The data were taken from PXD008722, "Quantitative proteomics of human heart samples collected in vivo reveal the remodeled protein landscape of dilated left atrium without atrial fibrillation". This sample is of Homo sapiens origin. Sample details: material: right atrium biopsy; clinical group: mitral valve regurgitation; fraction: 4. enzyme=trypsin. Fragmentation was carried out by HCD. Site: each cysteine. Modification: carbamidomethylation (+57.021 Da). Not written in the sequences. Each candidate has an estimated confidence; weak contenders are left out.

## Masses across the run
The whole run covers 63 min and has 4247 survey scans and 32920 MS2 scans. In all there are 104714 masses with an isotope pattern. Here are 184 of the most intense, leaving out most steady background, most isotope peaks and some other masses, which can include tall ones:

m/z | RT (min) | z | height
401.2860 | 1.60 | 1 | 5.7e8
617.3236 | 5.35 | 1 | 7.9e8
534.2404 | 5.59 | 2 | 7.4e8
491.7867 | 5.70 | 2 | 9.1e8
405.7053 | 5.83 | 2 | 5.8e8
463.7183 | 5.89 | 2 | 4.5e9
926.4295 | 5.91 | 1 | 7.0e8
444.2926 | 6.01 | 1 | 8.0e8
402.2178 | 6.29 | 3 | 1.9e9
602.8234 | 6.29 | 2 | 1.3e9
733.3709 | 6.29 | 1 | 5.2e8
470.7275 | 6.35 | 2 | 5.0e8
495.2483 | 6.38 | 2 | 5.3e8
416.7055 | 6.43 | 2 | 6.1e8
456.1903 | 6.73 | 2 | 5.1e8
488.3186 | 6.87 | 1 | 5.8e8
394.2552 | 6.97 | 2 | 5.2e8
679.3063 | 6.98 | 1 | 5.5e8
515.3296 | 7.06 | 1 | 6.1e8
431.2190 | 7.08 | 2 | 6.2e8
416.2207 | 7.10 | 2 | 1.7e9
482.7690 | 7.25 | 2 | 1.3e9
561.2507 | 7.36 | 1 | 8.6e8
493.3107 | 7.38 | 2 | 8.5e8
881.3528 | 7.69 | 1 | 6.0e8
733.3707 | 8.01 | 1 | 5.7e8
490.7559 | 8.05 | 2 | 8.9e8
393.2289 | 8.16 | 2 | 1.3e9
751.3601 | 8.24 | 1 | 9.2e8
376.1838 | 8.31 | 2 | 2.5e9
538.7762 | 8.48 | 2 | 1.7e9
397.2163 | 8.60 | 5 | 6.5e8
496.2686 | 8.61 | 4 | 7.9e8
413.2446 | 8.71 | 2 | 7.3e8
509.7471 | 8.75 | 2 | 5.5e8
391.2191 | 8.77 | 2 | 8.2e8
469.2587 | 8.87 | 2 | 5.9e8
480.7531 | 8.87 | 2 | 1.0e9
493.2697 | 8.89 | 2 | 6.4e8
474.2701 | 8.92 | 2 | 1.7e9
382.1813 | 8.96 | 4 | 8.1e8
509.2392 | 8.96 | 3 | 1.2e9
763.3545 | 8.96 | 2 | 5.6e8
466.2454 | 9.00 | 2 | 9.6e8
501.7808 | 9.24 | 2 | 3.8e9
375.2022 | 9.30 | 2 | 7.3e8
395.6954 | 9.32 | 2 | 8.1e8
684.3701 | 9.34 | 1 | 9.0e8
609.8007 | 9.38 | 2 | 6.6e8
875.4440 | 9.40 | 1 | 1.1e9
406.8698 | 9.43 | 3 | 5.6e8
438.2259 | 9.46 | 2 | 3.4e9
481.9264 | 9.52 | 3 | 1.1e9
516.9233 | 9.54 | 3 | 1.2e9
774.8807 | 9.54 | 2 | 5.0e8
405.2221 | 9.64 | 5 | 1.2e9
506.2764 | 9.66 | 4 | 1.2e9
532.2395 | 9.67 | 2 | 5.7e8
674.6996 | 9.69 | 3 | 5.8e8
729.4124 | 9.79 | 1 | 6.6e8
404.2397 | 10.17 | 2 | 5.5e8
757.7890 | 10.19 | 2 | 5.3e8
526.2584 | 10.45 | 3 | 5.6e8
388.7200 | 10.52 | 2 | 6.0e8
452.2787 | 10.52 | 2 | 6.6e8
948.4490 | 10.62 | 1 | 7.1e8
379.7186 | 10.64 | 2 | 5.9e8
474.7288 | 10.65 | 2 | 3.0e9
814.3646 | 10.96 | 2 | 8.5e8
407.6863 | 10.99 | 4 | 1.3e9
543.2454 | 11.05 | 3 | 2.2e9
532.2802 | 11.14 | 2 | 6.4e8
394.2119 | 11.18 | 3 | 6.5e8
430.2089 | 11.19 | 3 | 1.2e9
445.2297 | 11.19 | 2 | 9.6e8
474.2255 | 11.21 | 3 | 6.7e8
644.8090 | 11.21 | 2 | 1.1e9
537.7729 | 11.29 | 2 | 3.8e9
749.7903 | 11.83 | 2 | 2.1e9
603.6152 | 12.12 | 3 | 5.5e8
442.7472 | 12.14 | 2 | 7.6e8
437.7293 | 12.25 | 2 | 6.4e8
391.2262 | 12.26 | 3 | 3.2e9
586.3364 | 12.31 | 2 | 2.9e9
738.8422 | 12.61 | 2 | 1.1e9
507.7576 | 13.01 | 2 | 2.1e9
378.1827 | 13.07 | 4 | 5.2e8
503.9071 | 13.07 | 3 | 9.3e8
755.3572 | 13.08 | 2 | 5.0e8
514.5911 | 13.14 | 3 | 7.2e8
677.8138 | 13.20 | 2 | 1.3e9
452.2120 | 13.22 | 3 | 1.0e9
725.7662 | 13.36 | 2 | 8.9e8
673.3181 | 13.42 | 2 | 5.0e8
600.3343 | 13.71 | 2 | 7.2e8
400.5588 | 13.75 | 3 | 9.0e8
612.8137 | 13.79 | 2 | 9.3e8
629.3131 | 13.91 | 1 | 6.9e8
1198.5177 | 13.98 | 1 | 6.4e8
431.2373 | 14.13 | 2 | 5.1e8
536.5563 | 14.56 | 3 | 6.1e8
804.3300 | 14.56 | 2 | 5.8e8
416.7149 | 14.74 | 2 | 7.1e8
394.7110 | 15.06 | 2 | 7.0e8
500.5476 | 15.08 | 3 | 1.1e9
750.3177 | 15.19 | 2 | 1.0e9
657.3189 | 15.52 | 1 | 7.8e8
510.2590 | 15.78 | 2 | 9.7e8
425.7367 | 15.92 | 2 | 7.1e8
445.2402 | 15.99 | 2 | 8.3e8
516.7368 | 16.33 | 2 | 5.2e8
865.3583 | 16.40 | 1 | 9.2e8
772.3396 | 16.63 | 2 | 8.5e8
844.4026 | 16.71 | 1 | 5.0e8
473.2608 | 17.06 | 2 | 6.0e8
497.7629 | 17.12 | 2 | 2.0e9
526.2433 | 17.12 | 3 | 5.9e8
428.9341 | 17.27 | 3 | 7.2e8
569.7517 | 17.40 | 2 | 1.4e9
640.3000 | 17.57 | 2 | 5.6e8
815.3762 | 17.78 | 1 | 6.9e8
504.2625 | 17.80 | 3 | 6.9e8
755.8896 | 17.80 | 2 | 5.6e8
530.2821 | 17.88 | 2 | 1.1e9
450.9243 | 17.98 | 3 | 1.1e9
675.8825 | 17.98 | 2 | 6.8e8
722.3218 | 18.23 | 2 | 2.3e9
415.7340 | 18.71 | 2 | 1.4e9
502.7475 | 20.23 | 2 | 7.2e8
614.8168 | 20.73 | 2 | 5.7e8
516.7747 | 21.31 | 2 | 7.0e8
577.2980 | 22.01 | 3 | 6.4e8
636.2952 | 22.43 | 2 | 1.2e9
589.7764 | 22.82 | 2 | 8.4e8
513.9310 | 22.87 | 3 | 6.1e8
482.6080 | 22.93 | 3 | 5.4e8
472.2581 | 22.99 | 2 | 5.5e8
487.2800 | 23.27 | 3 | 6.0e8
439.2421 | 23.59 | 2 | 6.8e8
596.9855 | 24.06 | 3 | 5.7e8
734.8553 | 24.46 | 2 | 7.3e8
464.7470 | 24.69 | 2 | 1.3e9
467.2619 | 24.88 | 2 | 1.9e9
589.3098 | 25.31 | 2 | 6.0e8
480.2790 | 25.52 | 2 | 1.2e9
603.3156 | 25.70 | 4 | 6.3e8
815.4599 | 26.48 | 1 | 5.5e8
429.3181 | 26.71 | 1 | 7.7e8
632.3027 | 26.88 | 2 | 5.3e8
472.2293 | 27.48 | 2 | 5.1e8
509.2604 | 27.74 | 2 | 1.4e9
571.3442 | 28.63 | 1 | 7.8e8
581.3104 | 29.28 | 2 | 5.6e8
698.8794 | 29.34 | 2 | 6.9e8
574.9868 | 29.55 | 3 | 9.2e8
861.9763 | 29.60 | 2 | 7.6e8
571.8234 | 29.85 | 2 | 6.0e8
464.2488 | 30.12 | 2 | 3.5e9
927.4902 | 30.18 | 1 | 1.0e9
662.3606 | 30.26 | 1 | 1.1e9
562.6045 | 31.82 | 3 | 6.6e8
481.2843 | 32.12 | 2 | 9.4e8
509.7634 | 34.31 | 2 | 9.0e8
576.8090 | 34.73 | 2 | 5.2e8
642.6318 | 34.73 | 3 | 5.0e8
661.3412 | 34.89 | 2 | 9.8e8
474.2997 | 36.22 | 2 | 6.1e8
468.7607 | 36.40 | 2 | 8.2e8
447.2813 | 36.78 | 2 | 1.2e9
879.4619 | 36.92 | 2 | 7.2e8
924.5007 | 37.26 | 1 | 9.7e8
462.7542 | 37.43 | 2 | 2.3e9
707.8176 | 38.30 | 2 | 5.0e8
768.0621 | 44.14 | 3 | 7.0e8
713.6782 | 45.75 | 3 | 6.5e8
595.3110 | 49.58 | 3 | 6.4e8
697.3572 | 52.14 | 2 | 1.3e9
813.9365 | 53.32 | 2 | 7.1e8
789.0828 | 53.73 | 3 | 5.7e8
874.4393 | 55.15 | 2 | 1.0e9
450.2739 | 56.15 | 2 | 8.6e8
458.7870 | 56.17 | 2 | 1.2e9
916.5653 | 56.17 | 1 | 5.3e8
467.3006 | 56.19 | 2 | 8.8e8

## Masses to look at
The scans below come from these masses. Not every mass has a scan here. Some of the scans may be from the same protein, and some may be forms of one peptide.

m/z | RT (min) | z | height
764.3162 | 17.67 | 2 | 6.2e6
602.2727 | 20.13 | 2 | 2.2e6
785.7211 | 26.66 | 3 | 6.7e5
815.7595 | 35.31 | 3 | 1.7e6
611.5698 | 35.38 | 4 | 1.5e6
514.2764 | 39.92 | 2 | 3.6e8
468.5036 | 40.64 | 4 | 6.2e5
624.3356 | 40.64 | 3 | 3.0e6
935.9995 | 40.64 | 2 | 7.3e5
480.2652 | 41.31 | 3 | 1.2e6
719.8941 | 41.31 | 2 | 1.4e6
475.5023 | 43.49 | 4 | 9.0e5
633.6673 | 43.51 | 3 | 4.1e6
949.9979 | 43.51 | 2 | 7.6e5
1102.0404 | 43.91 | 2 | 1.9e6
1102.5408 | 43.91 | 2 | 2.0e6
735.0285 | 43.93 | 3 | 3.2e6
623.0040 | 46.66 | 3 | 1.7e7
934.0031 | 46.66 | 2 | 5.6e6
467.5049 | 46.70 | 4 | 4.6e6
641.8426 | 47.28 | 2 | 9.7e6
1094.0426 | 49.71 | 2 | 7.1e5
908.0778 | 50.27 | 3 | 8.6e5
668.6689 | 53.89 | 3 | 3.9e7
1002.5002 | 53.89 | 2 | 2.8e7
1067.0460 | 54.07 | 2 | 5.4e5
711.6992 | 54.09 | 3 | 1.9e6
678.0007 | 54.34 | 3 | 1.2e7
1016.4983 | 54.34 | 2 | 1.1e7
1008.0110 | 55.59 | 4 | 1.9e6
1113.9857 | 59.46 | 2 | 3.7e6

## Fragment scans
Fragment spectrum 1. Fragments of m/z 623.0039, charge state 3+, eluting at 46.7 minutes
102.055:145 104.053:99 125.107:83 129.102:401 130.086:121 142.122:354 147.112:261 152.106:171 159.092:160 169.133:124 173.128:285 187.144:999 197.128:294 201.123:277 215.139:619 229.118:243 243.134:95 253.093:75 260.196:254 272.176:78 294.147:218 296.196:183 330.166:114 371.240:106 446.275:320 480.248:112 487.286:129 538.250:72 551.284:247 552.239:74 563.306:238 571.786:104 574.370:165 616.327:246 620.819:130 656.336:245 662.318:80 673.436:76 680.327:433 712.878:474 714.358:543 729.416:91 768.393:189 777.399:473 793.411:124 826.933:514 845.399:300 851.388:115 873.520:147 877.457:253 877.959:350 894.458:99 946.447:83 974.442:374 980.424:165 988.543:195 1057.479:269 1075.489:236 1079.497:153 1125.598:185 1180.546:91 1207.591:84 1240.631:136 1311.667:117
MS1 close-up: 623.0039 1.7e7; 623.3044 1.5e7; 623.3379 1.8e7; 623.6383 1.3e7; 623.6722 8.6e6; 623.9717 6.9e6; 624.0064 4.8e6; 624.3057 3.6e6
Peak labels:
147.112,y1
260.196,y2
446.275,y3
574.370,y4
673.436,y5
873.520,y7
988.543,y8
1125.598,y9
563.306,y9++
1240.631,y10
620.819,y10++
1311.667,y11
656.336,y11++
712.878,y12++
777.399,y13++
826.933,y14++
877.457,y15++
215.139,b2
129.102,y1-H2O
130.086,y1-NH3
768.393,y13-H2O++
197.128,b2-H2O
296.196,b3-H2O
187.144,a2
173.128,int(TV-CO)
201.123,int(TV)
229.118,int(VE)
243.134,int(EL)
253.093,int(DH)
330.166,int(TVE)
102.055,imm(E)
159.092,imm(W)
877.959,y15++ isotope
Matches:
* LTVELADHDAEVKWLK (99%)
Apparently also in the isolation window: TIRPMDMETIEASVM(ox)K, charge 3, m/z 623.30; its peaks: y2 294.147, b3 371.240, y4 480.248, y5 551.284, y6 680.327, b6 714.358, y7 793.411, b7 845.399, y8 894.458, b8 974.442, b9 1075.489

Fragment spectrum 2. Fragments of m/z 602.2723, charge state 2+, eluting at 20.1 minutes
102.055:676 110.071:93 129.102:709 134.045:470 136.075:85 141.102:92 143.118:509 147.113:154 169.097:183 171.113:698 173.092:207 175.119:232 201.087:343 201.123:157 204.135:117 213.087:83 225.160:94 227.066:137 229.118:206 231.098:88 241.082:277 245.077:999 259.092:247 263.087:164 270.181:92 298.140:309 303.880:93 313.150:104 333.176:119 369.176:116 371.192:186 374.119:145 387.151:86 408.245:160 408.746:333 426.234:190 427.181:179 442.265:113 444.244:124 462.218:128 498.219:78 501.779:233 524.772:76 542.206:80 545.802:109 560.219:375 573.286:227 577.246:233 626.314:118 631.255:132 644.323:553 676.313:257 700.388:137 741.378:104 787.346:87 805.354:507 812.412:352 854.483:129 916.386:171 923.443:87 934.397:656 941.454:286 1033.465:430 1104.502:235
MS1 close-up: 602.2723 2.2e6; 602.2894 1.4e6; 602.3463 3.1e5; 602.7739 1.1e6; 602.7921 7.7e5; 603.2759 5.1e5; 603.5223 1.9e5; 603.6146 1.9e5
Peak labels:
134.045,y1
263.087,y2
560.219,y5
631.255,y6
444.244,b4
573.286,b5
644.323,b6
741.378,b7
371.192,b7++
812.412,b8
941.454,b9
245.077,y2-H2O
374.119,y3-H2O
542.206,y5-H2O
313.150,b3-H2O
426.234,b4-H2O
626.314,b6-H2O
923.443,b9-H2O
298.140,int(EAP)
369.176,int(EAPA)
427.181,int(PAEE)
442.265,int(KLEA)
102.055,imm(E)
Matches:
* DSKLEAPAEED (99%)

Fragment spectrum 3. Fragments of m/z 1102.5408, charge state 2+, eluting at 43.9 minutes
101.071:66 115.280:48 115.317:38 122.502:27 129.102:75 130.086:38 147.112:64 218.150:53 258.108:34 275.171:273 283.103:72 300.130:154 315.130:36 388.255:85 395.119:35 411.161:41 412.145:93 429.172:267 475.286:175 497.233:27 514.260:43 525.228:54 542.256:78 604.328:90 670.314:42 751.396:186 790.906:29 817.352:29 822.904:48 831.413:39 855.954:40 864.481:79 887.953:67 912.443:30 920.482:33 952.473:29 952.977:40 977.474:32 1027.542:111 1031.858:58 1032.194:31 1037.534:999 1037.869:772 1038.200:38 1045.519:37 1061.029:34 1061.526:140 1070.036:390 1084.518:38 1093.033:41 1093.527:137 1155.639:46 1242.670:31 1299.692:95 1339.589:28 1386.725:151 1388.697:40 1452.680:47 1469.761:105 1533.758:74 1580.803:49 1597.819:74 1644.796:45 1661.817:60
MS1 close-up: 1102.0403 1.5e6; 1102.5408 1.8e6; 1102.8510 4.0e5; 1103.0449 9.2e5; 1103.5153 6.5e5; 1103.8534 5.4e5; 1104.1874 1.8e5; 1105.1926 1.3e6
Peak labels:
147.112,y1
218.150,y2
275.171,y3
388.255,y4
475.286,y5
604.328,y6
751.396,y7
864.481,y8
1027.542,y9
1155.639,y10
1242.670,y11
1299.692,y12
1386.725,y13
1533.758,y14
1661.817,y15
831.413,y15++
887.953,y16++
952.473,y17++
300.130,b3
429.172,b4
542.256,b5
670.314,b6
817.352,b7
1339.589,b12
1452.680,b13
129.102,y1-H2O
130.086,y1-NH3
1469.761,y14-CH4SO
1597.819,y15-CH4SO
1644.796,y15-NH3
822.904,y15-NH3++
855.954,y16-CH4SO++
920.482,y17-CH4SO++
283.103,b3-NH3
411.161,b4-H2O
412.145,b4-NH3
525.228,b5-NH3
514.260,a5
1070.036,precursor-CH4SO++
1093.033,precursor-H2O++
1093.527,precursor-NH3++
258.108,int(QE)
315.130,int(GQE)
101.071,imm(Q)
952.977,y17++ isotope
Matches:
* NGQEIQM(ox)SGSKYIFESIGAK with an M+1 precursor (99%)

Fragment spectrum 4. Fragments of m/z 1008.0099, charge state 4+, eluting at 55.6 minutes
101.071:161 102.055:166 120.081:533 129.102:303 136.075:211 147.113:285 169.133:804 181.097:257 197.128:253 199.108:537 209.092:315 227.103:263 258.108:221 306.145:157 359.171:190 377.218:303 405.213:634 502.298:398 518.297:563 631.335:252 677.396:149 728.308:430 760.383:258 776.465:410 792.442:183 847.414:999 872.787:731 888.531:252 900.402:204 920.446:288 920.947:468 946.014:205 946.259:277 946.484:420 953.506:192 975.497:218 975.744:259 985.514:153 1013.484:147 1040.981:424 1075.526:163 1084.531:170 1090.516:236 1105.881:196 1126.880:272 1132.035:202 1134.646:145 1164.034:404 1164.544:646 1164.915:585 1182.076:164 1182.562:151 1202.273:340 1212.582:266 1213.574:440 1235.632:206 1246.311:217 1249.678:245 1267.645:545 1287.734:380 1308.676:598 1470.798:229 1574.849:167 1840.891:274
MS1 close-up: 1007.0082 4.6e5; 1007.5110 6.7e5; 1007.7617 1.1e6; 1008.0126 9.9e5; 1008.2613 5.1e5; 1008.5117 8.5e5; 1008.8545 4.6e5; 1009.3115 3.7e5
Peak labels:
147.113,y1
502.298,y5
631.335,y6
760.383,y7
847.414,y8
946.484,y9
1075.526,y10
1040.981,y18++
1090.516,y19++
1164.034,y20++
1213.574,y21++
1126.880,y29+++
1202.273,y31+++
1267.645,y33+++
227.103,b2
129.102,y1-H2O
1132.035,y20-CH4SO++
209.092,b2-H2O
306.145,b3-H2O
405.213,b4-H2O
518.297,b5-H2O
888.531,b8-H2O
1470.798,b13-H2O
792.442,b14-H2O++
1249.678,b22-H2O++
102.055,a1
199.108,a2
169.133,int(PV-CO)
197.128,int(PV)
258.108,int(EGA)
101.071,imm(Q)
120.081,imm(F)
1164.544,y20++ isotope
Matches:
* EPPVLITRPLEDQLVM(ox)VGQRVEFECEVSEEGAQVK with an M+2 precursor (90%)

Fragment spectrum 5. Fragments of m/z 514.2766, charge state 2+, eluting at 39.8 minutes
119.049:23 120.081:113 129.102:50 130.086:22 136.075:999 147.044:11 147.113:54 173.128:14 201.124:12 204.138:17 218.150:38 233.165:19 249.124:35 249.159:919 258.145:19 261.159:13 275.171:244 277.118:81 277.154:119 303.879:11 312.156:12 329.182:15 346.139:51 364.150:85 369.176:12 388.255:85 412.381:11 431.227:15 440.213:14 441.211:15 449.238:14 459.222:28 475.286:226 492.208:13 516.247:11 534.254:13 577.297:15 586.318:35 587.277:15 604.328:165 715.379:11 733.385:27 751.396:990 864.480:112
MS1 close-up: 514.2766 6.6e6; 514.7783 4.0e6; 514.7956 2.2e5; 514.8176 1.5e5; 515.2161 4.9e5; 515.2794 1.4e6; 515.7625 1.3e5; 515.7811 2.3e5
Peak labels:
147.113,y1
218.150,y2
275.171,y3
388.255,y4
475.286,y5
604.328,y6
751.396,y7
864.480,y8
277.154,b2
129.102,y1-H2O
130.086,y1-NH3
201.124,y2-NH3
258.145,y3-NH3
586.318,y6-H2O
733.385,y7-H2O
249.159,a2
233.165,int(IF-CO)
249.124,int(FE-CO)
261.159,int(IF)
277.118,int(FE)
329.182,int(SIGA)
346.139,int(FES-H2O)
364.150,int(FES)
120.081,imm(F)
136.075,imm(Y)
Matches:
* YIFESIGAK (99%)

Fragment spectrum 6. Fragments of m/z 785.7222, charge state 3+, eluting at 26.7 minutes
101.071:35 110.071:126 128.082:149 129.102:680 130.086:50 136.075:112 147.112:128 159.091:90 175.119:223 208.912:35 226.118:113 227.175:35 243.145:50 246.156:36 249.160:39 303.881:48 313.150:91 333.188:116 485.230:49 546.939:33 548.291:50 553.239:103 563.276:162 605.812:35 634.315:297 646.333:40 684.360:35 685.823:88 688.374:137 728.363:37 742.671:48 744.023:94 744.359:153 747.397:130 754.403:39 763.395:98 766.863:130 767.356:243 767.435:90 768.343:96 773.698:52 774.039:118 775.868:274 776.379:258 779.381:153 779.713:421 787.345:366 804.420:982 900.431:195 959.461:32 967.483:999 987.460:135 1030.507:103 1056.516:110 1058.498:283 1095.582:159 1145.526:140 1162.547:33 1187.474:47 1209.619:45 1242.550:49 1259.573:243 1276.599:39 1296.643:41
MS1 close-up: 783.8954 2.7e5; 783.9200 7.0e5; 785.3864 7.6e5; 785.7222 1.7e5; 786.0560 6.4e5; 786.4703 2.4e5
Peak labels:
175.119,y1
333.188,y3
563.276,y5
634.315,y6
747.397,y7
804.420,y8
967.483,y9
1095.582,y10
548.291,y10++
1209.619,y11
1296.643,y12
787.345,b7
900.431,b8
987.460,b9
1058.498,b10
1145.526,b11
1259.573,b12
775.868,b14++
485.230,b9-H2O++
1242.550,b12-NH3
685.823,b13-NH3++
766.863,b14-H2O++
767.356,b14-NH3++
959.461,a9
1030.507,a10
779.381,precursor-H2O+++
779.713,precursor-NH3+++
243.145,int(NK)
101.071,imm(Q)
136.075,imm(Y)
159.091,imm(W)
Matches:
* WQRGGSDISASNKYGLATEGTR with an M+1 precursor (99%)

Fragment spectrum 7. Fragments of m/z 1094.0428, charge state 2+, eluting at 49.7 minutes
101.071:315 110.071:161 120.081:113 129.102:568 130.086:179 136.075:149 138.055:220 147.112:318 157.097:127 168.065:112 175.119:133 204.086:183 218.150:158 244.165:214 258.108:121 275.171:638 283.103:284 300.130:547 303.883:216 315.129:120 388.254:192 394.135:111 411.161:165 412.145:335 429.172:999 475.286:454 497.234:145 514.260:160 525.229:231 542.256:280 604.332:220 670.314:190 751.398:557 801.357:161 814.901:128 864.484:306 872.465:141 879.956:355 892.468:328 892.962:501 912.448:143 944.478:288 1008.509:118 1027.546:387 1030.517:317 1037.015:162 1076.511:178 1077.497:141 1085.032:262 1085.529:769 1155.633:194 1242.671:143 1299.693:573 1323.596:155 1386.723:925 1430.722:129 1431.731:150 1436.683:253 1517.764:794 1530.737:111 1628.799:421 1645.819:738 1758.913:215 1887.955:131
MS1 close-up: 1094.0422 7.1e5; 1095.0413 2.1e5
Compared with scan 5, this peptide measures about 1159.53 Da heavier. Shared peaks include scan 5's y1, y2, y3, y4, y5, y6, y7 and y8. Moved by the same mass: that scan's b2 to 1436.683 (b13 here).
Peak labels:
147.112,y1
218.150,y2
275.171,y3
388.254,y4
475.286,y5
604.332,y6
751.398,y7
864.484,y8
1027.546,y9
1155.633,y10
1242.671,y11
1299.693,y12
1386.723,y13
1517.764,y14
1645.819,y15
1758.913,y16
879.956,y16++
1887.955,y17
944.478,y17++
1008.509,y18++
1037.015,y19++
300.130,b3
429.172,b4
542.256,b5
670.314,b6
801.357,b7
1323.596,b12
1436.683,b13
129.102,y1-H2O
130.086,y1-NH3
1628.799,y15-NH3
814.901,y15-NH3++
283.103,b3-NH3
411.161,b4-H2O
412.145,b4-NH3
525.229,b5-NH3
514.260,a5
1085.032,precursor-H2O++
1085.529,precursor-NH3++
258.108,int(QE)
315.129,int(GQE)
101.071,imm(Q)
120.081,imm(F)
136.075,imm(Y)
Matches:
* NGQEIQMSGSKYIFESIGAK (99%)

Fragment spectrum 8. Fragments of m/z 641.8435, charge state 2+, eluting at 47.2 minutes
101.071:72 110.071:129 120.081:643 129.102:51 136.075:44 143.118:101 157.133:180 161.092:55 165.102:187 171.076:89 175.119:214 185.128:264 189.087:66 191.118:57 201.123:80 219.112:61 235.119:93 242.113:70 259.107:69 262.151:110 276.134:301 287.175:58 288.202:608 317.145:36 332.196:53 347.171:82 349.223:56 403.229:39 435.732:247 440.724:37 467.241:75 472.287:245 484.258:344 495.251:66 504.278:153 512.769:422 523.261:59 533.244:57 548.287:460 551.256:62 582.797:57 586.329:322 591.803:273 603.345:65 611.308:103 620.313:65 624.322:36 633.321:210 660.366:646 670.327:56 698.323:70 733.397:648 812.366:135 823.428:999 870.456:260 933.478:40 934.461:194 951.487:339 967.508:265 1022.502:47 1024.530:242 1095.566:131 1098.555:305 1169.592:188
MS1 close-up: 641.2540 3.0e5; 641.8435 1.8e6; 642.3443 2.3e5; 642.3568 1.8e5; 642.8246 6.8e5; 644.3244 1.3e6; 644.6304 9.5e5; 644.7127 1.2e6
Peak labels:
175.119,y1
288.202,y2
403.229,y3
504.278,y4
603.345,y5
660.366,y6
823.428,y7
951.487,y8
1098.555,y9
1169.592,y10
185.128,b2
332.196,b3
933.478,y8-H2O
934.461,y8-NH3
467.241,y8-H2O++
157.133,a2
191.118,int(AF-CO)
201.123,int(VT)
219.112,int(AF)
276.134,int(FQ)
347.171,int(AFQ)
101.071,imm(Q)
120.081,imm(F)
136.075,imm(Y)
Matches:
* IAFQYGVTDLR (99%)

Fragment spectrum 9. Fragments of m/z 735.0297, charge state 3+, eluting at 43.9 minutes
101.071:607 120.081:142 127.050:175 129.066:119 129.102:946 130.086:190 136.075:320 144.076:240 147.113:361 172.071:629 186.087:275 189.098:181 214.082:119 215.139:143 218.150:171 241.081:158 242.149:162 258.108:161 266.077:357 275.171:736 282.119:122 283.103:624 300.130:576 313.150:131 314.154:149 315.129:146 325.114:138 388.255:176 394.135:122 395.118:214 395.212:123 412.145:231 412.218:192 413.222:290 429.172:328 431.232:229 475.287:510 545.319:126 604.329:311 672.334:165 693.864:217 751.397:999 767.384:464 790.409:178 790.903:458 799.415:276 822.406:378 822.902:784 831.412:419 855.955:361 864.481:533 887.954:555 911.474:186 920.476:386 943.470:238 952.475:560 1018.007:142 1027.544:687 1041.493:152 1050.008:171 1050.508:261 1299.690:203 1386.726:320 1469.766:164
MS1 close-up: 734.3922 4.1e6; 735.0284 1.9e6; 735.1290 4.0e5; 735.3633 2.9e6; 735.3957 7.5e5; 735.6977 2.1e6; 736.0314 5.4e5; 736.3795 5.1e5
Relative to scan 7, this peptide measures about 16.00 Da heavier. Recurring here: scan 7's y4, y5, y6, y7, y8, y9, y12 and y13. Shifted by that mass, divided by the ion's charge: that scan's y16++ to 887.954, y17++ to 952.475.
Peak labels:
147.113,y1
218.150,y2
275.171,y3
388.255,y4
475.287,y5
604.329,y6
751.397,y7
864.481,y8
1027.544,y9
1299.690,y12
1386.726,y13
693.864,y13++
767.384,y14++
831.412,y15++
887.954,y16++
952.475,y17++
172.071,b2
300.130,b3
429.172,b4
129.102,y1-H2O
130.086,y1-NH3
1469.766,y14-CH4SO
799.415,y15-CH4SO++
822.406,y15-H2O++
822.902,y15-NH3++
855.955,y16-CH4SO++
920.476,y17-CH4SO++
943.470,y17-H2O++
282.119,b3-H2O
283.103,b3-NH3
412.145,b4-NH3
144.076,a2
129.066,int(GA)
186.087,int(GQ)
242.149,int(IQ)
258.108,int(QE)
315.129,int(GQE)
101.071,imm(Q)
120.081,imm(F)
136.075,imm(Y)
Matches:
* NGQEIQM(ox)SGSKYIFESIGAK (99%)

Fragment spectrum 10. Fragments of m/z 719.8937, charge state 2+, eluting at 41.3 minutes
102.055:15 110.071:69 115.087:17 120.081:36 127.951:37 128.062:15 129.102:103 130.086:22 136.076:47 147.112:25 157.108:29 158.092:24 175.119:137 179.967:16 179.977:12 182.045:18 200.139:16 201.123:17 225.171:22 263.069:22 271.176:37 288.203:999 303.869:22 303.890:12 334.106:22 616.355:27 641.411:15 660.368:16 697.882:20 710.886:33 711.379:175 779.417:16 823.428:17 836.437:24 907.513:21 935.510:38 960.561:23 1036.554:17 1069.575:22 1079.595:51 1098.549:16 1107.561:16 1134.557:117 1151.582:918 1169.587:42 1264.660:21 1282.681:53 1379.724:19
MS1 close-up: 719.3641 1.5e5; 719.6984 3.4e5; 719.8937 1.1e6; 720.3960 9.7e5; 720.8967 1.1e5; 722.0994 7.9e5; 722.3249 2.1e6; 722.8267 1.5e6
Relative to scan 8, this peptide measures about 156.10 Da heavier. Shared peaks include scan 8's y1, y2, y6, y7, y9 and y10.
Peak labels:
175.119,y1
288.203,y2
660.368,y6
823.428,y7
1098.549,y9
1169.587,y10
1282.681,y11
616.355,b5
779.417,b6
836.437,b7
935.510,b8
1036.554,b9
1151.582,b10
1264.660,b11
157.108,y1-H2O
158.092,y1-NH3
271.176,y2-NH3
1134.557,b10-NH3
907.513,a8
710.886,precursor-H2O++
711.379,precursor-NH3++
201.123,int(VT)
120.081,imm(F)
136.076,imm(Y)
Matches:
* RIAFQYGVTDLR (99%)

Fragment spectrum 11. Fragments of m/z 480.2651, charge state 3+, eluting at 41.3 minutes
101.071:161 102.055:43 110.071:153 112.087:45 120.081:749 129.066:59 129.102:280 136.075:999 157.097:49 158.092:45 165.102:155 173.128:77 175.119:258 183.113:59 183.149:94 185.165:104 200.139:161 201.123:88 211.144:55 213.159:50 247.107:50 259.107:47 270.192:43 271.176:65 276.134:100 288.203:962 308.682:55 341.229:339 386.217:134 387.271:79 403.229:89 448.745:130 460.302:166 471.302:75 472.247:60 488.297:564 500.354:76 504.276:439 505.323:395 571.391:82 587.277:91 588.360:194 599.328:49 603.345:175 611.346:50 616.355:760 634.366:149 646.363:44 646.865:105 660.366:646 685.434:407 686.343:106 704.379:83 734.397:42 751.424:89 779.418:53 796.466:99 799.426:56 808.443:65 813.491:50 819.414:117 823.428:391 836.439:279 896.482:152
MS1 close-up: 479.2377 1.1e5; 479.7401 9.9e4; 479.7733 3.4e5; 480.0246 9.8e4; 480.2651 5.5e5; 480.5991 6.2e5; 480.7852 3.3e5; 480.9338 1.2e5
The same neutral mass as scan 10, at another charge and at about the same time. The peaks in common include that scan's b5, b6, b7, y1, y2, y6 and y7.
Peak labels:
175.119,y1
288.203,y2
403.229,y3
504.276,y4
603.345,y5
660.366,y6
823.428,y7
270.192,b2
341.229,b3
488.297,b4
616.355,b5
308.682,b5++
779.418,b6
836.439,b7
158.092,y1-NH3
271.176,y2-NH3
599.328,b5-NH3
819.414,b7-NH3
460.302,a4
588.360,a5
751.424,a6
808.443,a7
129.102,int(GV-CO)
157.097,int(GV)
173.128,int(VT-CO)
183.113,int(VT-H2O)
201.123,int(VT)
276.134,int(FQ)
101.071,imm(Q)
112.087,imm(R-NH3)
120.081,imm(F)
136.075,imm(Y)
Matches:
* RIAFQYGVTDLR (99%)

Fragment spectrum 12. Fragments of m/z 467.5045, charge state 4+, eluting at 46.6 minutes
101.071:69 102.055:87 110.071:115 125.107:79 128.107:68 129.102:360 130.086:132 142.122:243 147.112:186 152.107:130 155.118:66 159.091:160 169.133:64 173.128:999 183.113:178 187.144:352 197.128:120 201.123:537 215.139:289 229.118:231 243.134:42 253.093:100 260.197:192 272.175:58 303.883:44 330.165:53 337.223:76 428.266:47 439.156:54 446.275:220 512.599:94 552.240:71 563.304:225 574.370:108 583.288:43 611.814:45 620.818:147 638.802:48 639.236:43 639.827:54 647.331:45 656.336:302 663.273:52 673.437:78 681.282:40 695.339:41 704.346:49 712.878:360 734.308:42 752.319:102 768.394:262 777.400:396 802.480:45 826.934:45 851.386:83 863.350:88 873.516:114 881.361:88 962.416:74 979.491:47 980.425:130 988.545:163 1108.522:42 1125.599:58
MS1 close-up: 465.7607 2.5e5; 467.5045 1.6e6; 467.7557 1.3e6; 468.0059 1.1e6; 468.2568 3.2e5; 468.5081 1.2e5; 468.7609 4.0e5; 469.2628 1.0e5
Same neutral mass as scan 1, in a different charge state and at about the same time. The peaks in common include that scan's y8, y9, y9++, y10++, y11++, y12++, y13++ and y14++.
Peak labels:
147.112,y1
260.197,y2
446.275,y3
574.370,y4
673.437,y5
337.223,y5++
802.480,y6
873.516,y7
988.545,y8
1125.599,y9
563.304,y9++
620.818,y10++
656.336,y11++
712.878,y12++
777.400,y13++
826.934,y14++
215.139,b2
129.102,y1-H2O
130.086,y1-NH3
428.266,y3-H2O
611.814,y10-H2O++
768.394,y13-H2O++
197.128,b2-H2O
187.144,a2
173.128,int(TV-CO)
183.113,int(TV-H2O)
201.123,int(TV)
229.118,int(VE)
243.134,int(EL)
253.093,int(DH)
330.165,int(TVE)
439.156,int(ADHD)
102.055,imm(E)
110.071,imm(H)
159.091,imm(W)
Matches:
* LTVELADHDAEVKWLK (99%)

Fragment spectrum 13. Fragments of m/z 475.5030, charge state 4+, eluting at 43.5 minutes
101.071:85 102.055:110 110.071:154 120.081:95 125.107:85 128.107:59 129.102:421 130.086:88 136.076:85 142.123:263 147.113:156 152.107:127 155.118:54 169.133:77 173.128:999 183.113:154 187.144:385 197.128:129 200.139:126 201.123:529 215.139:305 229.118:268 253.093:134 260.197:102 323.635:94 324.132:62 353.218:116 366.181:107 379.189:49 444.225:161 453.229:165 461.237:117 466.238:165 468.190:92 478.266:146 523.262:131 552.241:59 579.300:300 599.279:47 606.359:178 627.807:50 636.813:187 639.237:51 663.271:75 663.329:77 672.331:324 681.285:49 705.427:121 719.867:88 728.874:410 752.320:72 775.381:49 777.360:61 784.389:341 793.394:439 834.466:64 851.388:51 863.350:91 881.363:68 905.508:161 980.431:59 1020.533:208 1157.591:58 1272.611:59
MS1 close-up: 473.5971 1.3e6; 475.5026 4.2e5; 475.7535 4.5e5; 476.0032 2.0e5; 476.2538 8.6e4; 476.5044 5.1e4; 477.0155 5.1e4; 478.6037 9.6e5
Compared with scan 1, this peptide measures about 31.99 Da heavier. Recurring here: that scan's b2, y1 and y2. Shifted by that mass: that scan's y3 to 478.266, y4 to 606.359, y5 to 705.427, y7 to 905.508, y8 to 1020.533.
Peak labels:
147.113,y1
260.197,y2
478.266,y3
606.359,y4
705.427,y5
353.218,y5++
834.466,y6
905.508,y7
1020.533,y8
1157.591,y9
579.300,y9++
1272.611,y10
636.813,y10++
672.331,y11++
728.874,y12++
793.394,y13++
215.139,b2
129.102,y1-H2O
130.086,y1-NH3
461.237,y3-NH3
627.807,y10-H2O++
663.329,y11-H2O++
719.867,y12-H2O++
784.389,y13-H2O++
197.128,b2-H2O
187.144,a2
173.128,int(TV-CO)
183.113,int(TV-H2O)
201.123,int(TV)
229.118,int(VE)
253.093,int(DH)
102.055,imm(E)
110.071,imm(H)
Matches:
* LTVELADHDAEVKW(diox)LK (90%)

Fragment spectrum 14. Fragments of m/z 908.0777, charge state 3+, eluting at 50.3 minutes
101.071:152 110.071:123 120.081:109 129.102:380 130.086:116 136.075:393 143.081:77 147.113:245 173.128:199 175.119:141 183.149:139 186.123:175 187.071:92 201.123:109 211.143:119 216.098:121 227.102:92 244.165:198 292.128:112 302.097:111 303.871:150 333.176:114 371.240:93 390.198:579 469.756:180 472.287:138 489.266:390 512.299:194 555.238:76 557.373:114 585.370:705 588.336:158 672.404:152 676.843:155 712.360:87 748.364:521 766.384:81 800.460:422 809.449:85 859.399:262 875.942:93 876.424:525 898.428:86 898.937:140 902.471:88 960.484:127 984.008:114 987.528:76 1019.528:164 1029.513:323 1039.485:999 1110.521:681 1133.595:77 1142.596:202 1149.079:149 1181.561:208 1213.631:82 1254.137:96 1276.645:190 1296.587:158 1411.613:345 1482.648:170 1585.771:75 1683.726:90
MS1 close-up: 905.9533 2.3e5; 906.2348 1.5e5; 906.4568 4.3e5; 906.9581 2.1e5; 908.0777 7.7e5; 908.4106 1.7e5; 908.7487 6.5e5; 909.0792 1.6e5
Peak labels:
147.113,y1
333.176,y3
390.198,y4
489.266,y5
588.336,y6
748.364,y7
876.424,y8
1039.485,y9
1110.521,y10
1181.561,y11
1296.587,y12
1411.613,y13
1482.648,y14
371.240,b3
186.123,b3++
472.287,b4
585.370,b5
672.404,b6
800.460,b7
960.484,b8
1683.726,b15
129.102,y1-H2O
130.086,y1-NH3
859.399,y8-NH3
1029.513,b9-H3PO4
555.238,b9-H2O++
1142.596,b10-H3PO4
1213.631,b11-H3PO4
1585.771,b15-H3PO4
557.373,a5
143.081,int(AA)
173.128,int(IS-CO)
187.071,int(AD)
201.123,int(IS)
216.098,int(SQ)
292.128,int(YQ)
302.097,int(ADD)
101.071,imm(Q)
136.075,imm(Y)
Matches:
* RTLTISQCS(ph)LADDAAYQCVVGGEK (99%)

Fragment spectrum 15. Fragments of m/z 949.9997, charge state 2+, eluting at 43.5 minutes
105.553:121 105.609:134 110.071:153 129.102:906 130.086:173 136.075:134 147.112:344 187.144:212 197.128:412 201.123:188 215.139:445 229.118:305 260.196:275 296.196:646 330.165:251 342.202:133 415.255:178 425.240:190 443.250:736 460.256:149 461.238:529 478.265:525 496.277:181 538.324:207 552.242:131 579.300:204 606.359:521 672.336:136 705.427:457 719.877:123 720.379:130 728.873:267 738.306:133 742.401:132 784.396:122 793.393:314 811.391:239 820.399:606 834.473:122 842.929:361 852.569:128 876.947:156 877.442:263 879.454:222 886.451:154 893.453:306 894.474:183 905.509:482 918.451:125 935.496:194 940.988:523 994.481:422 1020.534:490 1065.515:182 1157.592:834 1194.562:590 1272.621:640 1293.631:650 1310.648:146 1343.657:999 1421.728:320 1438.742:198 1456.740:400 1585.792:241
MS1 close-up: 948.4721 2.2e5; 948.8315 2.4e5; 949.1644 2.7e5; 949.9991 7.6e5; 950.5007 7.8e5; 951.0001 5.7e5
Same neutral mass as scan 13, in a different charge state and at about the same time. Shared peaks include scan 13's y7, y8, y9, y9++, y10, y11++, y12++ and y13++.
Peak labels:
147.112,y1
260.196,y2
478.265,y3
606.359,y4
705.427,y5
834.473,y6
905.509,y7
1020.534,y8
1157.592,y9
579.300,y9++
1272.621,y10
1343.657,y11
672.336,y11++
1456.740,y12
728.873,y12++
1585.792,y13
793.393,y13++
842.929,y14++
893.453,y15++
215.139,b2
443.250,b4
742.401,b7
879.454,b8
994.481,b9
1065.515,b10
1194.562,b11
1293.631,b12
1421.728,b13
820.399,b14++
876.947,b15++
129.102,y1-H2O
130.086,y1-NH3
460.256,y3-H2O
461.238,y3-NH3
1438.742,y12-H2O
784.396,y13-H2O++
197.128,b2-H2O
296.196,b3-H2O
425.240,b4-H2O
538.324,b5-H2O
811.391,b14-H2O++
187.144,a2
415.255,a4
940.988,precursor-H2O++
201.123,int(TV)
229.118,int(VE)
330.165,int(TVE)
342.202,int(VEL)
110.071,imm(H)
877.442,b15++ isotope
Matches:
* LTVELADHDAEVKW(diox)LK (90%)

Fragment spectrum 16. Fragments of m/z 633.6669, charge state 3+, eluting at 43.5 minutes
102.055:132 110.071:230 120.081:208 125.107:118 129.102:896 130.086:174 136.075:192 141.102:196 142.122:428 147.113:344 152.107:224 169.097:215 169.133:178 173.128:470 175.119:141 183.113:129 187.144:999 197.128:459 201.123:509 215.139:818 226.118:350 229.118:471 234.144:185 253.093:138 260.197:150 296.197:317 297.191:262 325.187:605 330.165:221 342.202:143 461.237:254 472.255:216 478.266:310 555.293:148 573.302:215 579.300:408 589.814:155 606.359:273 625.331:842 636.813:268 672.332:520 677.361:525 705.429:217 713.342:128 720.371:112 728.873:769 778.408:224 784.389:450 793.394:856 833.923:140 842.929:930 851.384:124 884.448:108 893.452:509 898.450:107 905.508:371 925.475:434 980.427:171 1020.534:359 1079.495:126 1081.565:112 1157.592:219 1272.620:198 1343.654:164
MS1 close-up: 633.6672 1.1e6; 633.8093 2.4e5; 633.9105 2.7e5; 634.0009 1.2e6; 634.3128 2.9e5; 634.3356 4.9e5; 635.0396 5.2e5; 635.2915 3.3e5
The same neutral mass as scan 13, in a different charge state and at about the same time. Recurring here: that scan's y8, y9, y9++, y10, y10++, y11++, y12++ and y13++.
Peak labels:
147.113,y1
260.197,y2
478.266,y3
606.359,y4
705.429,y5
905.508,y7
1020.534,y8
1157.592,y9
579.300,y9++
1272.620,y10
636.813,y10++
1343.654,y11
672.332,y11++
728.873,y12++
793.394,y13++
842.929,y14++
893.452,y15++
215.139,b2
129.102,y1-H2O
130.086,y1-NH3
461.237,y3-NH3
784.389,y13-H2O++
833.923,y14-H2O++
884.448,y15-H2O++
197.128,b2-H2O
296.197,b3-H2O
187.144,a2
173.128,int(TV-CO)
183.113,int(TV-H2O)
201.123,int(TV)
229.118,int(VE)
253.093,int(DH)
330.165,int(TVE)
342.202,int(VEL)
102.055,imm(E)
110.071,imm(H)
Matches:
* LTVELADHDAEVKW(diox)LK (90%)

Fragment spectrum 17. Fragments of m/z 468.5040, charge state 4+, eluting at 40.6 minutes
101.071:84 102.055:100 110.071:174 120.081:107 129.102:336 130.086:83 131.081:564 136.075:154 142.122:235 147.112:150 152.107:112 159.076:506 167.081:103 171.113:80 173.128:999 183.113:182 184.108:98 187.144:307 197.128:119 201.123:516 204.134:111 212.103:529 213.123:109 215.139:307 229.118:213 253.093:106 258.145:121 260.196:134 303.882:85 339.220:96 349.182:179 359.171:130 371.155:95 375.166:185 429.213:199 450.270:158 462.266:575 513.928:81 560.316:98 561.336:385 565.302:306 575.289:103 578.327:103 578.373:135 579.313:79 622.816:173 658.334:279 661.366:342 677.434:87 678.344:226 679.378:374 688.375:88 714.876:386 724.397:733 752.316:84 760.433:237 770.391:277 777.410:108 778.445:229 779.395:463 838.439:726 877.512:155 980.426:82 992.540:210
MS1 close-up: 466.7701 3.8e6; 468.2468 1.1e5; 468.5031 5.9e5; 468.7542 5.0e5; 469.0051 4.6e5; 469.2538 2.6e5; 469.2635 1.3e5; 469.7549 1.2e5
Compared with scan 1, the neutral mass is about 4.00 Da heavier. Recurring here: that scan's b2, y1 and y2. Shifted by that mass, divided by the ion's charge: that scan's y3 to 450.270, y5 to 677.434, y7 to 877.512, y8 to 992.540, y9++ to 565.302.
Peak labels:
147.112,y1
260.196,y2
450.270,y3
677.434,y5
339.220,y5++
877.512,y7
992.540,y8
565.302,y9++
622.816,y10++
658.334,y11++
714.876,y12++
779.395,y13++
215.139,b2
129.102,y1-H2O
130.086,y1-NH3
561.336,y4-NH3
770.391,y13-H2O++
197.128,b2-H2O
187.144,a2
102.055,imm(E)
110.071,imm(H)
Matches:
* LTVELADHDAEVKW(kyn)LK (90%)

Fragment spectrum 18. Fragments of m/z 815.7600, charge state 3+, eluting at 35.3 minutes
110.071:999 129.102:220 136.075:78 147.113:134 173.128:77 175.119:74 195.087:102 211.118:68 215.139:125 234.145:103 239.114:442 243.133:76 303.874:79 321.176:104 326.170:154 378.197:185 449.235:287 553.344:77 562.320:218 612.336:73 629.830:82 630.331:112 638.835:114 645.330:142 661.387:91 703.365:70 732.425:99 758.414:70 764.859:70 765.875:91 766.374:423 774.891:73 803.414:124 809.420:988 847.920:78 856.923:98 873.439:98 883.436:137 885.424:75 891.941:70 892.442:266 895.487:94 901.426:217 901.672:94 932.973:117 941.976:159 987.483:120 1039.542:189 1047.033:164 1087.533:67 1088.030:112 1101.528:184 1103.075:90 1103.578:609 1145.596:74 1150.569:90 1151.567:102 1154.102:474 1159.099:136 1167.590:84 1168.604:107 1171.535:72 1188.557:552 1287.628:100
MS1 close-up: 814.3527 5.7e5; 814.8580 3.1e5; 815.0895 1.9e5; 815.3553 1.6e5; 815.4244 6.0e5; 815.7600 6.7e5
Peak labels:
147.113,y1
234.145,y2
321.176,y3
378.197,y4
449.235,y5
562.320,y6
661.387,y7
732.425,y8
895.487,y9
1039.542,y11
1167.590,y12
1103.075,y22++
239.114,b2
638.835,b12++
774.891,b15++
891.941,b17++
129.102,y1-H2O
1150.569,y12-NH3
629.830,b12-H2O++
766.374,b15-NH3++
211.118,a2
809.420,precursor-NH3+++
215.139,int(TL)
110.071,imm(H)
136.075,imm(Y)
630.331,b12-H2O++ isotope
892.442,b17++ isotope
1103.578,y22++ isotope
1151.567,y12-NH3 isotope
Matches:
* HTLTVREVGPADQGSYAVIAGSSK with an M+2 precursor (98%)

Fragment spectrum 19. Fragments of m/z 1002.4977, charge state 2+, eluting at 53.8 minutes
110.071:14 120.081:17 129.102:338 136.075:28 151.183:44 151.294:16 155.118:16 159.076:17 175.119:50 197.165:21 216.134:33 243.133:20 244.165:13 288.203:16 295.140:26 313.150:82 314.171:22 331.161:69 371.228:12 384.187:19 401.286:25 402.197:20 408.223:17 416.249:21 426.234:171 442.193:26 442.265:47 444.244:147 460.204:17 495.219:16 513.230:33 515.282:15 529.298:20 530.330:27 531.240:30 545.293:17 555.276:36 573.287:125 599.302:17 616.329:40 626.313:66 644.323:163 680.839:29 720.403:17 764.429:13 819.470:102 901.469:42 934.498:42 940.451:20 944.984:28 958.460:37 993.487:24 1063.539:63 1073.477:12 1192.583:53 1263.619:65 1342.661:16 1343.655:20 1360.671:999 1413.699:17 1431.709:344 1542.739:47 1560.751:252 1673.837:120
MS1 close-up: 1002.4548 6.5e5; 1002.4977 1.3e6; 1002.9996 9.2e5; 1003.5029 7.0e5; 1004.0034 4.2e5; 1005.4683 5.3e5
Against scan 2, the neutral mass is about 800.45 Da heavier. The peaks in common include scan 2's b4, b5 and b6. Shifted by that mass: that scan's y1 to 934.498 (y7 here), y2 to 1063.539 (y8 here), y5 to 1360.671 (y11 here), y6 to 1431.709 (y12 here).
Peak labels:
175.119,y1
288.203,y2
401.286,y3
530.330,y4
720.403,y5
819.470,y6
934.498,y7
1063.539,y8
1192.583,y9
1263.619,y10
1360.671,y11
680.839,y11++
1431.709,y12
1560.751,y13
1673.837,y14
901.469,y15++
944.984,y16++
331.161,b3
444.244,b4
573.287,b5
644.323,b6
1342.661,y11-H2O
1343.655,y11-NH3
1413.699,y12-H2O
1542.739,y13-H2O
313.150,b3-H2O
426.234,b4-H2O
555.276,b5-H2O
626.313,b6-H2O
416.249,a4
545.293,a5
616.329,a6
993.487,precursor-H2O++
216.134,int(SK)
243.133,int(LE)
314.171,int(LEA)
371.228,int(KLE)
442.265,int(KLEA)
Matches:
* DSKLEAPAEEDVW(kyn)EILR (90%)

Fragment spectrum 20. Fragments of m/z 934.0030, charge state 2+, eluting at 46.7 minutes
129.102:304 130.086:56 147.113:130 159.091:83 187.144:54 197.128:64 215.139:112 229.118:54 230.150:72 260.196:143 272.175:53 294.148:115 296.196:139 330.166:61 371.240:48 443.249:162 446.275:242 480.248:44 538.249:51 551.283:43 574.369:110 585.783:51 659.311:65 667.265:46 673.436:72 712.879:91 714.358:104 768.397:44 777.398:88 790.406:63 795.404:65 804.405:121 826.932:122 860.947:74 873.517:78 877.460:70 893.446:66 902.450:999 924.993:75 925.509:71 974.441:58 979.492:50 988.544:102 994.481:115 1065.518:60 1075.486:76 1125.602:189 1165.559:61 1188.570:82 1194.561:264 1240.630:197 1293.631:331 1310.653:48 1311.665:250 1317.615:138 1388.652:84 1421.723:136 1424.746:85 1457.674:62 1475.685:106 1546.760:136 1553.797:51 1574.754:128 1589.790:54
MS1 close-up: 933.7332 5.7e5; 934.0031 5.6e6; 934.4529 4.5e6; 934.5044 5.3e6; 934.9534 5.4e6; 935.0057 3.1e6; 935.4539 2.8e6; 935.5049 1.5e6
Same neutral mass as scan 1, at another charge and at about the same time. Shared peaks include that scan's y8, y9, y10, y11, y12++, y13++, y14++ and y15++.
Peak labels:
147.113,y1
260.196,y2
446.275,y3
574.369,y4
673.436,y5
873.517,y7
988.544,y8
1125.602,y9
1240.630,y10
1311.665,y11
1424.746,y12
712.879,y12++
1553.797,y13
777.398,y13++
826.932,y14++
877.460,y15++
215.139,b2
443.249,b4
994.481,b9
1065.518,b10
1194.561,b11
1293.631,b12
1421.723,b13
804.405,b14++
860.947,b15++
129.102,y1-H2O
130.086,y1-NH3
768.397,y13-H2O++
197.128,b2-H2O
296.196,b3-H2O
1589.790,b14-H2O
795.404,b14-H2O++
187.144,a2
924.993,precursor-H2O++
229.118,int(VE)
330.166,int(TVE)
159.091,imm(W)
Matches:
* LTVELADHDAEVKWLK (99%)
Apparently also in the isolation window: TIRPMDMETIEASVM(ox)K, charge 2, m/z 934.45; its peaks: y2 294.148, b3 371.240, y4 480.248, y5 551.283, b6 714.358, b8 974.441, b9 1075.486, b10 1188.570, b11 1317.615, b12 1388.652, b13 1475.685, b14 1574.754

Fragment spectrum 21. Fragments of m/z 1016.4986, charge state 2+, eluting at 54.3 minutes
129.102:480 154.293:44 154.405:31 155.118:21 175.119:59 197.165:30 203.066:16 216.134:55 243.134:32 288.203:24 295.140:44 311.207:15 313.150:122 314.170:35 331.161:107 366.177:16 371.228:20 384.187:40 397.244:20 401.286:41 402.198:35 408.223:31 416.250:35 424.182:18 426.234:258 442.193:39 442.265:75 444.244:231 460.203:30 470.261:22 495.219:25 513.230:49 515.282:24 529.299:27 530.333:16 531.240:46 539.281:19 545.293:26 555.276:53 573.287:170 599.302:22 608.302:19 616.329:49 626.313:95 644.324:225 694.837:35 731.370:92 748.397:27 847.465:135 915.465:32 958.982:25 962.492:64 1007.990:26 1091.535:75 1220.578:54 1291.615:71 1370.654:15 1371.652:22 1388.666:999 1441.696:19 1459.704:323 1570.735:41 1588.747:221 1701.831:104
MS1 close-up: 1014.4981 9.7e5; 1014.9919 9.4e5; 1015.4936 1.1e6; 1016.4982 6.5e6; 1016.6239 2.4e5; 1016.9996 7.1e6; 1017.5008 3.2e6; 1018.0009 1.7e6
Compared with scan 19, this peptide measures about 28.00 Da heavier. Recurring here: that scan's b3, b4, b5, b6, y1, y2, y3 and y4. Shifted by that mass: that scan's y5 to 748.397, y6 to 847.465, y7 to 962.492, y8 to 1091.535, y9 to 1220.578.
Peak labels:
175.119,y1
288.203,y2
401.286,y3
530.333,y4
748.397,y5
847.465,y6
962.492,y7
1091.535,y8
1220.578,y9
1291.615,y10
1388.666,y11
694.837,y11++
1459.704,y12
1588.747,y13
1701.831,y14
915.465,y15++
958.982,y16++
203.066,b2
331.161,b3
444.244,b4
573.287,b5
644.324,b6
731.370,y5-NH3
1370.654,y11-H2O
1371.652,y11-NH3
1441.696,y12-H2O
1570.735,y13-H2O
313.150,b3-H2O
426.234,b4-H2O
555.276,b5-H2O
626.313,b6-H2O
416.250,a4
545.293,a5
616.329,a6
1007.990,precursor-NH3++
216.134,int(SK)
243.134,int(LE)
314.170,int(LEA)
371.228,int(KLE)
442.265,int(KLEA)
Matches:
* DSKLEAPAEEDVW(diox)EILR (90%)

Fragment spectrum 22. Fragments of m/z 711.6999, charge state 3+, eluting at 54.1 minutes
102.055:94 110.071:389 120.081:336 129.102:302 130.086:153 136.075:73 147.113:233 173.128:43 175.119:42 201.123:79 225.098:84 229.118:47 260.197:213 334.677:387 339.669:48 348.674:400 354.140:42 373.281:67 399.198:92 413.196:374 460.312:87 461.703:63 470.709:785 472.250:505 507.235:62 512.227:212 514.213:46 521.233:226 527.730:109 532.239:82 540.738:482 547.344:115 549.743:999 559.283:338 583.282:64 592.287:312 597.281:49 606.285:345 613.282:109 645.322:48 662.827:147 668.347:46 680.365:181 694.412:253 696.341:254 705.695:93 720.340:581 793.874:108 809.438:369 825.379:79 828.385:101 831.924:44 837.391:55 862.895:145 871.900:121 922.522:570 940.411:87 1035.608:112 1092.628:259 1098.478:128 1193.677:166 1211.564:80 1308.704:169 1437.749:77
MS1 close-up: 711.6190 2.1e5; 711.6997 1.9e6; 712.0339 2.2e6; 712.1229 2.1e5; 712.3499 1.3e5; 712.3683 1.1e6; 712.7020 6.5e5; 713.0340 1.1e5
Peak labels:
147.113,y1
260.197,y2
373.281,y3
460.312,y4
547.344,y5
694.412,y6
809.438,y7
922.522,y8
1035.608,y9
1092.628,y10
1193.677,y11
1308.704,y12
1437.749,y13
472.250,b4
559.283,b5
696.341,b6
348.674,b6++
825.379,b7
413.196,b7++
940.411,b8
470.709,b8++
521.233,b9++
1098.478,b10
549.743,b10++
1211.564,b11
606.285,b11++
662.827,b12++
720.340,b13++
793.874,b14++
837.391,b15++
129.102,y1-H2O
130.086,y1-NH3
339.669,b6-H2O++
461.703,b8-H2O++
512.227,b9-H2O++
540.738,b10-H2O++
597.281,b11-H2O++
828.385,b15-H2O++
871.900,b16-H2O++
668.347,a6
705.695,precursor-H2O+++
173.128,int(IS-CO)
201.123,int(IS)
225.098,int(SH)
229.118,int(LD)
354.140,int(SHE)
102.055,imm(E)
110.071,imm(H)
120.081,imm(F)
Matches:
* RISDSHEDTGILDFSSLLK (99%)

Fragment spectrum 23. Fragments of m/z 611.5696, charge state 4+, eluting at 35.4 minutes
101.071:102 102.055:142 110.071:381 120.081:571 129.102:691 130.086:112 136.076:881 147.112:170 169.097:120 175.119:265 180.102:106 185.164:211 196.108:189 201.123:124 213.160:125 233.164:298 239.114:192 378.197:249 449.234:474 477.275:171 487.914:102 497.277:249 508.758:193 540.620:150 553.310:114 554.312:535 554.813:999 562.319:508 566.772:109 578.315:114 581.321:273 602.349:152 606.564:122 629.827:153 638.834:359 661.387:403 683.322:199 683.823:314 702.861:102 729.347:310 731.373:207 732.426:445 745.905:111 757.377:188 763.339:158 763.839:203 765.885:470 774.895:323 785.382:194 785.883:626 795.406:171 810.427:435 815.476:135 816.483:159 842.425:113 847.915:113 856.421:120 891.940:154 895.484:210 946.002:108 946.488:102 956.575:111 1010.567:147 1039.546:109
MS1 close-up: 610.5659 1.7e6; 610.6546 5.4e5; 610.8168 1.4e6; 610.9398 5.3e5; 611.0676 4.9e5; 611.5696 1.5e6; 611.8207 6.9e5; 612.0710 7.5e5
Peak labels:
147.112,y1
378.197,y4
449.234,y5
562.319,y6
661.387,y7
732.426,y8
895.484,y9
1039.546,y11
239.114,b2
497.277,b9++
581.321,b11++
638.834,b12++
702.861,b13++
731.373,b14++
487.914,b14+++
774.895,b15++
856.421,b16++
891.940,b17++
129.102,y1-H2O
130.086,y1-NH3
629.827,b12-H2O++
765.885,b15-H2O++
847.915,b16-NH3++
169.097,int(PA)
185.164,int(VI-CO)
201.123,int(TV)
213.160,int(VI)
101.071,imm(Q)
102.055,imm(E)
110.071,imm(H)
136.076,imm(Y)
Matches:
* HTLTVREVGPADQGSYAVIAGSSK (99%)

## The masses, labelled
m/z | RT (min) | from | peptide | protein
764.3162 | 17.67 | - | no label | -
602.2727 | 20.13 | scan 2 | DSKLEAPAEED | MYBPC3
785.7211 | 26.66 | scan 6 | WQRGGSDISASNKYGLATEGTR with an M+1 precursor | MYBPC3
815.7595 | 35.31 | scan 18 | HTLTVREVGPADQGSYAVIAGSSK with an M+2 precursor | MYBPC3
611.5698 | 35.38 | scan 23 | HTLTVREVGPADQGSYAVIAGSSK | MYBPC3
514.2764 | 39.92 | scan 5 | YIFESIGAK | MYBPC3
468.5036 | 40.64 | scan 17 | LTVELADHDAEVKW(kyn)LK | MYBPC3
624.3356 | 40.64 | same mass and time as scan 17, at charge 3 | LTVELADHDAEVKW(kyn)LK | MYBPC3
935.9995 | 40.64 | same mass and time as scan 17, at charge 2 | LTVELADHDAEVKW(kyn)LK | MYBPC3
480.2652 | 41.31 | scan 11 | RIAFQYGVTDLR | MYBPC3
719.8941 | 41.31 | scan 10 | RIAFQYGVTDLR | MYBPC3
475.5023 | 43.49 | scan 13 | LTVELADHDAEVKW(diox)LK | MYBPC3
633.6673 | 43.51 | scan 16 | LTVELADHDAEVKW(diox)LK | MYBPC3
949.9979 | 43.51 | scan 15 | LTVELADHDAEVKW(diox)LK | MYBPC3
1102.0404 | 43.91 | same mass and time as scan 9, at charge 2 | NGQEIQM(ox)SGSKYIFESIGAK | MYBPC3
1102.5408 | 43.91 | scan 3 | NGQEIQM(ox)SGSKYIFESIGAK with an M+1 precursor | MYBPC3
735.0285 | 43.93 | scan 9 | NGQEIQM(ox)SGSKYIFESIGAK | MYBPC3
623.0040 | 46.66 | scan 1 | LTVELADHDAEVKWLK | MYBPC3
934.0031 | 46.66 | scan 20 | LTVELADHDAEVKWLK | MYBPC3
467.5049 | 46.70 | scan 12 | LTVELADHDAEVKWLK | MYBPC3
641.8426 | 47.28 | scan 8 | IAFQYGVTDLR | MYBPC3
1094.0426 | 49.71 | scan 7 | NGQEIQMSGSKYIFESIGAK | MYBPC3
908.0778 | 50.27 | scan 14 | RTLTISQCS(ph)LADDAAYQCVVGGEK | MYBPC3
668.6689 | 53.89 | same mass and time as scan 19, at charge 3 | DSKLEAPAEEDVW(kyn)EILR | MYBPC3
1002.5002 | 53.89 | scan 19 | DSKLEAPAEEDVW(kyn)EILR | MYBPC3
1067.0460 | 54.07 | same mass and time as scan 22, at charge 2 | RISDSHEDTGILDFSSLLK | MYBPC3
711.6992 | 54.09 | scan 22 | RISDSHEDTGILDFSSLLK | MYBPC3
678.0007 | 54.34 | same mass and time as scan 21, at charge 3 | DSKLEAPAEEDVW(diox)EILR | MYBPC3
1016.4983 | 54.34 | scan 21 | DSKLEAPAEEDVW(diox)EILR | MYBPC3
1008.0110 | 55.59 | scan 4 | EPPVLITRPLEDQLVM(ox)VGQRVEFECEVSEEGAQVK with an M+2 precursor | MYBPC3
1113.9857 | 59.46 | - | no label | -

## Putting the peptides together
- Scans 1, 2, 3, 4, 5, 6, 7, 8, 9, 10, 11, 12, 13, 14, 15, 16, 17, 18, 19, 20, 21, 22 and 23: 12 peptides of Myosin-binding protein C, cardiac-type (MYBPC3, Q14896). These scans cover residues 42-87, 282-300, 310-326, 335-346, 383-442 and 451-485 of its 1274 residues.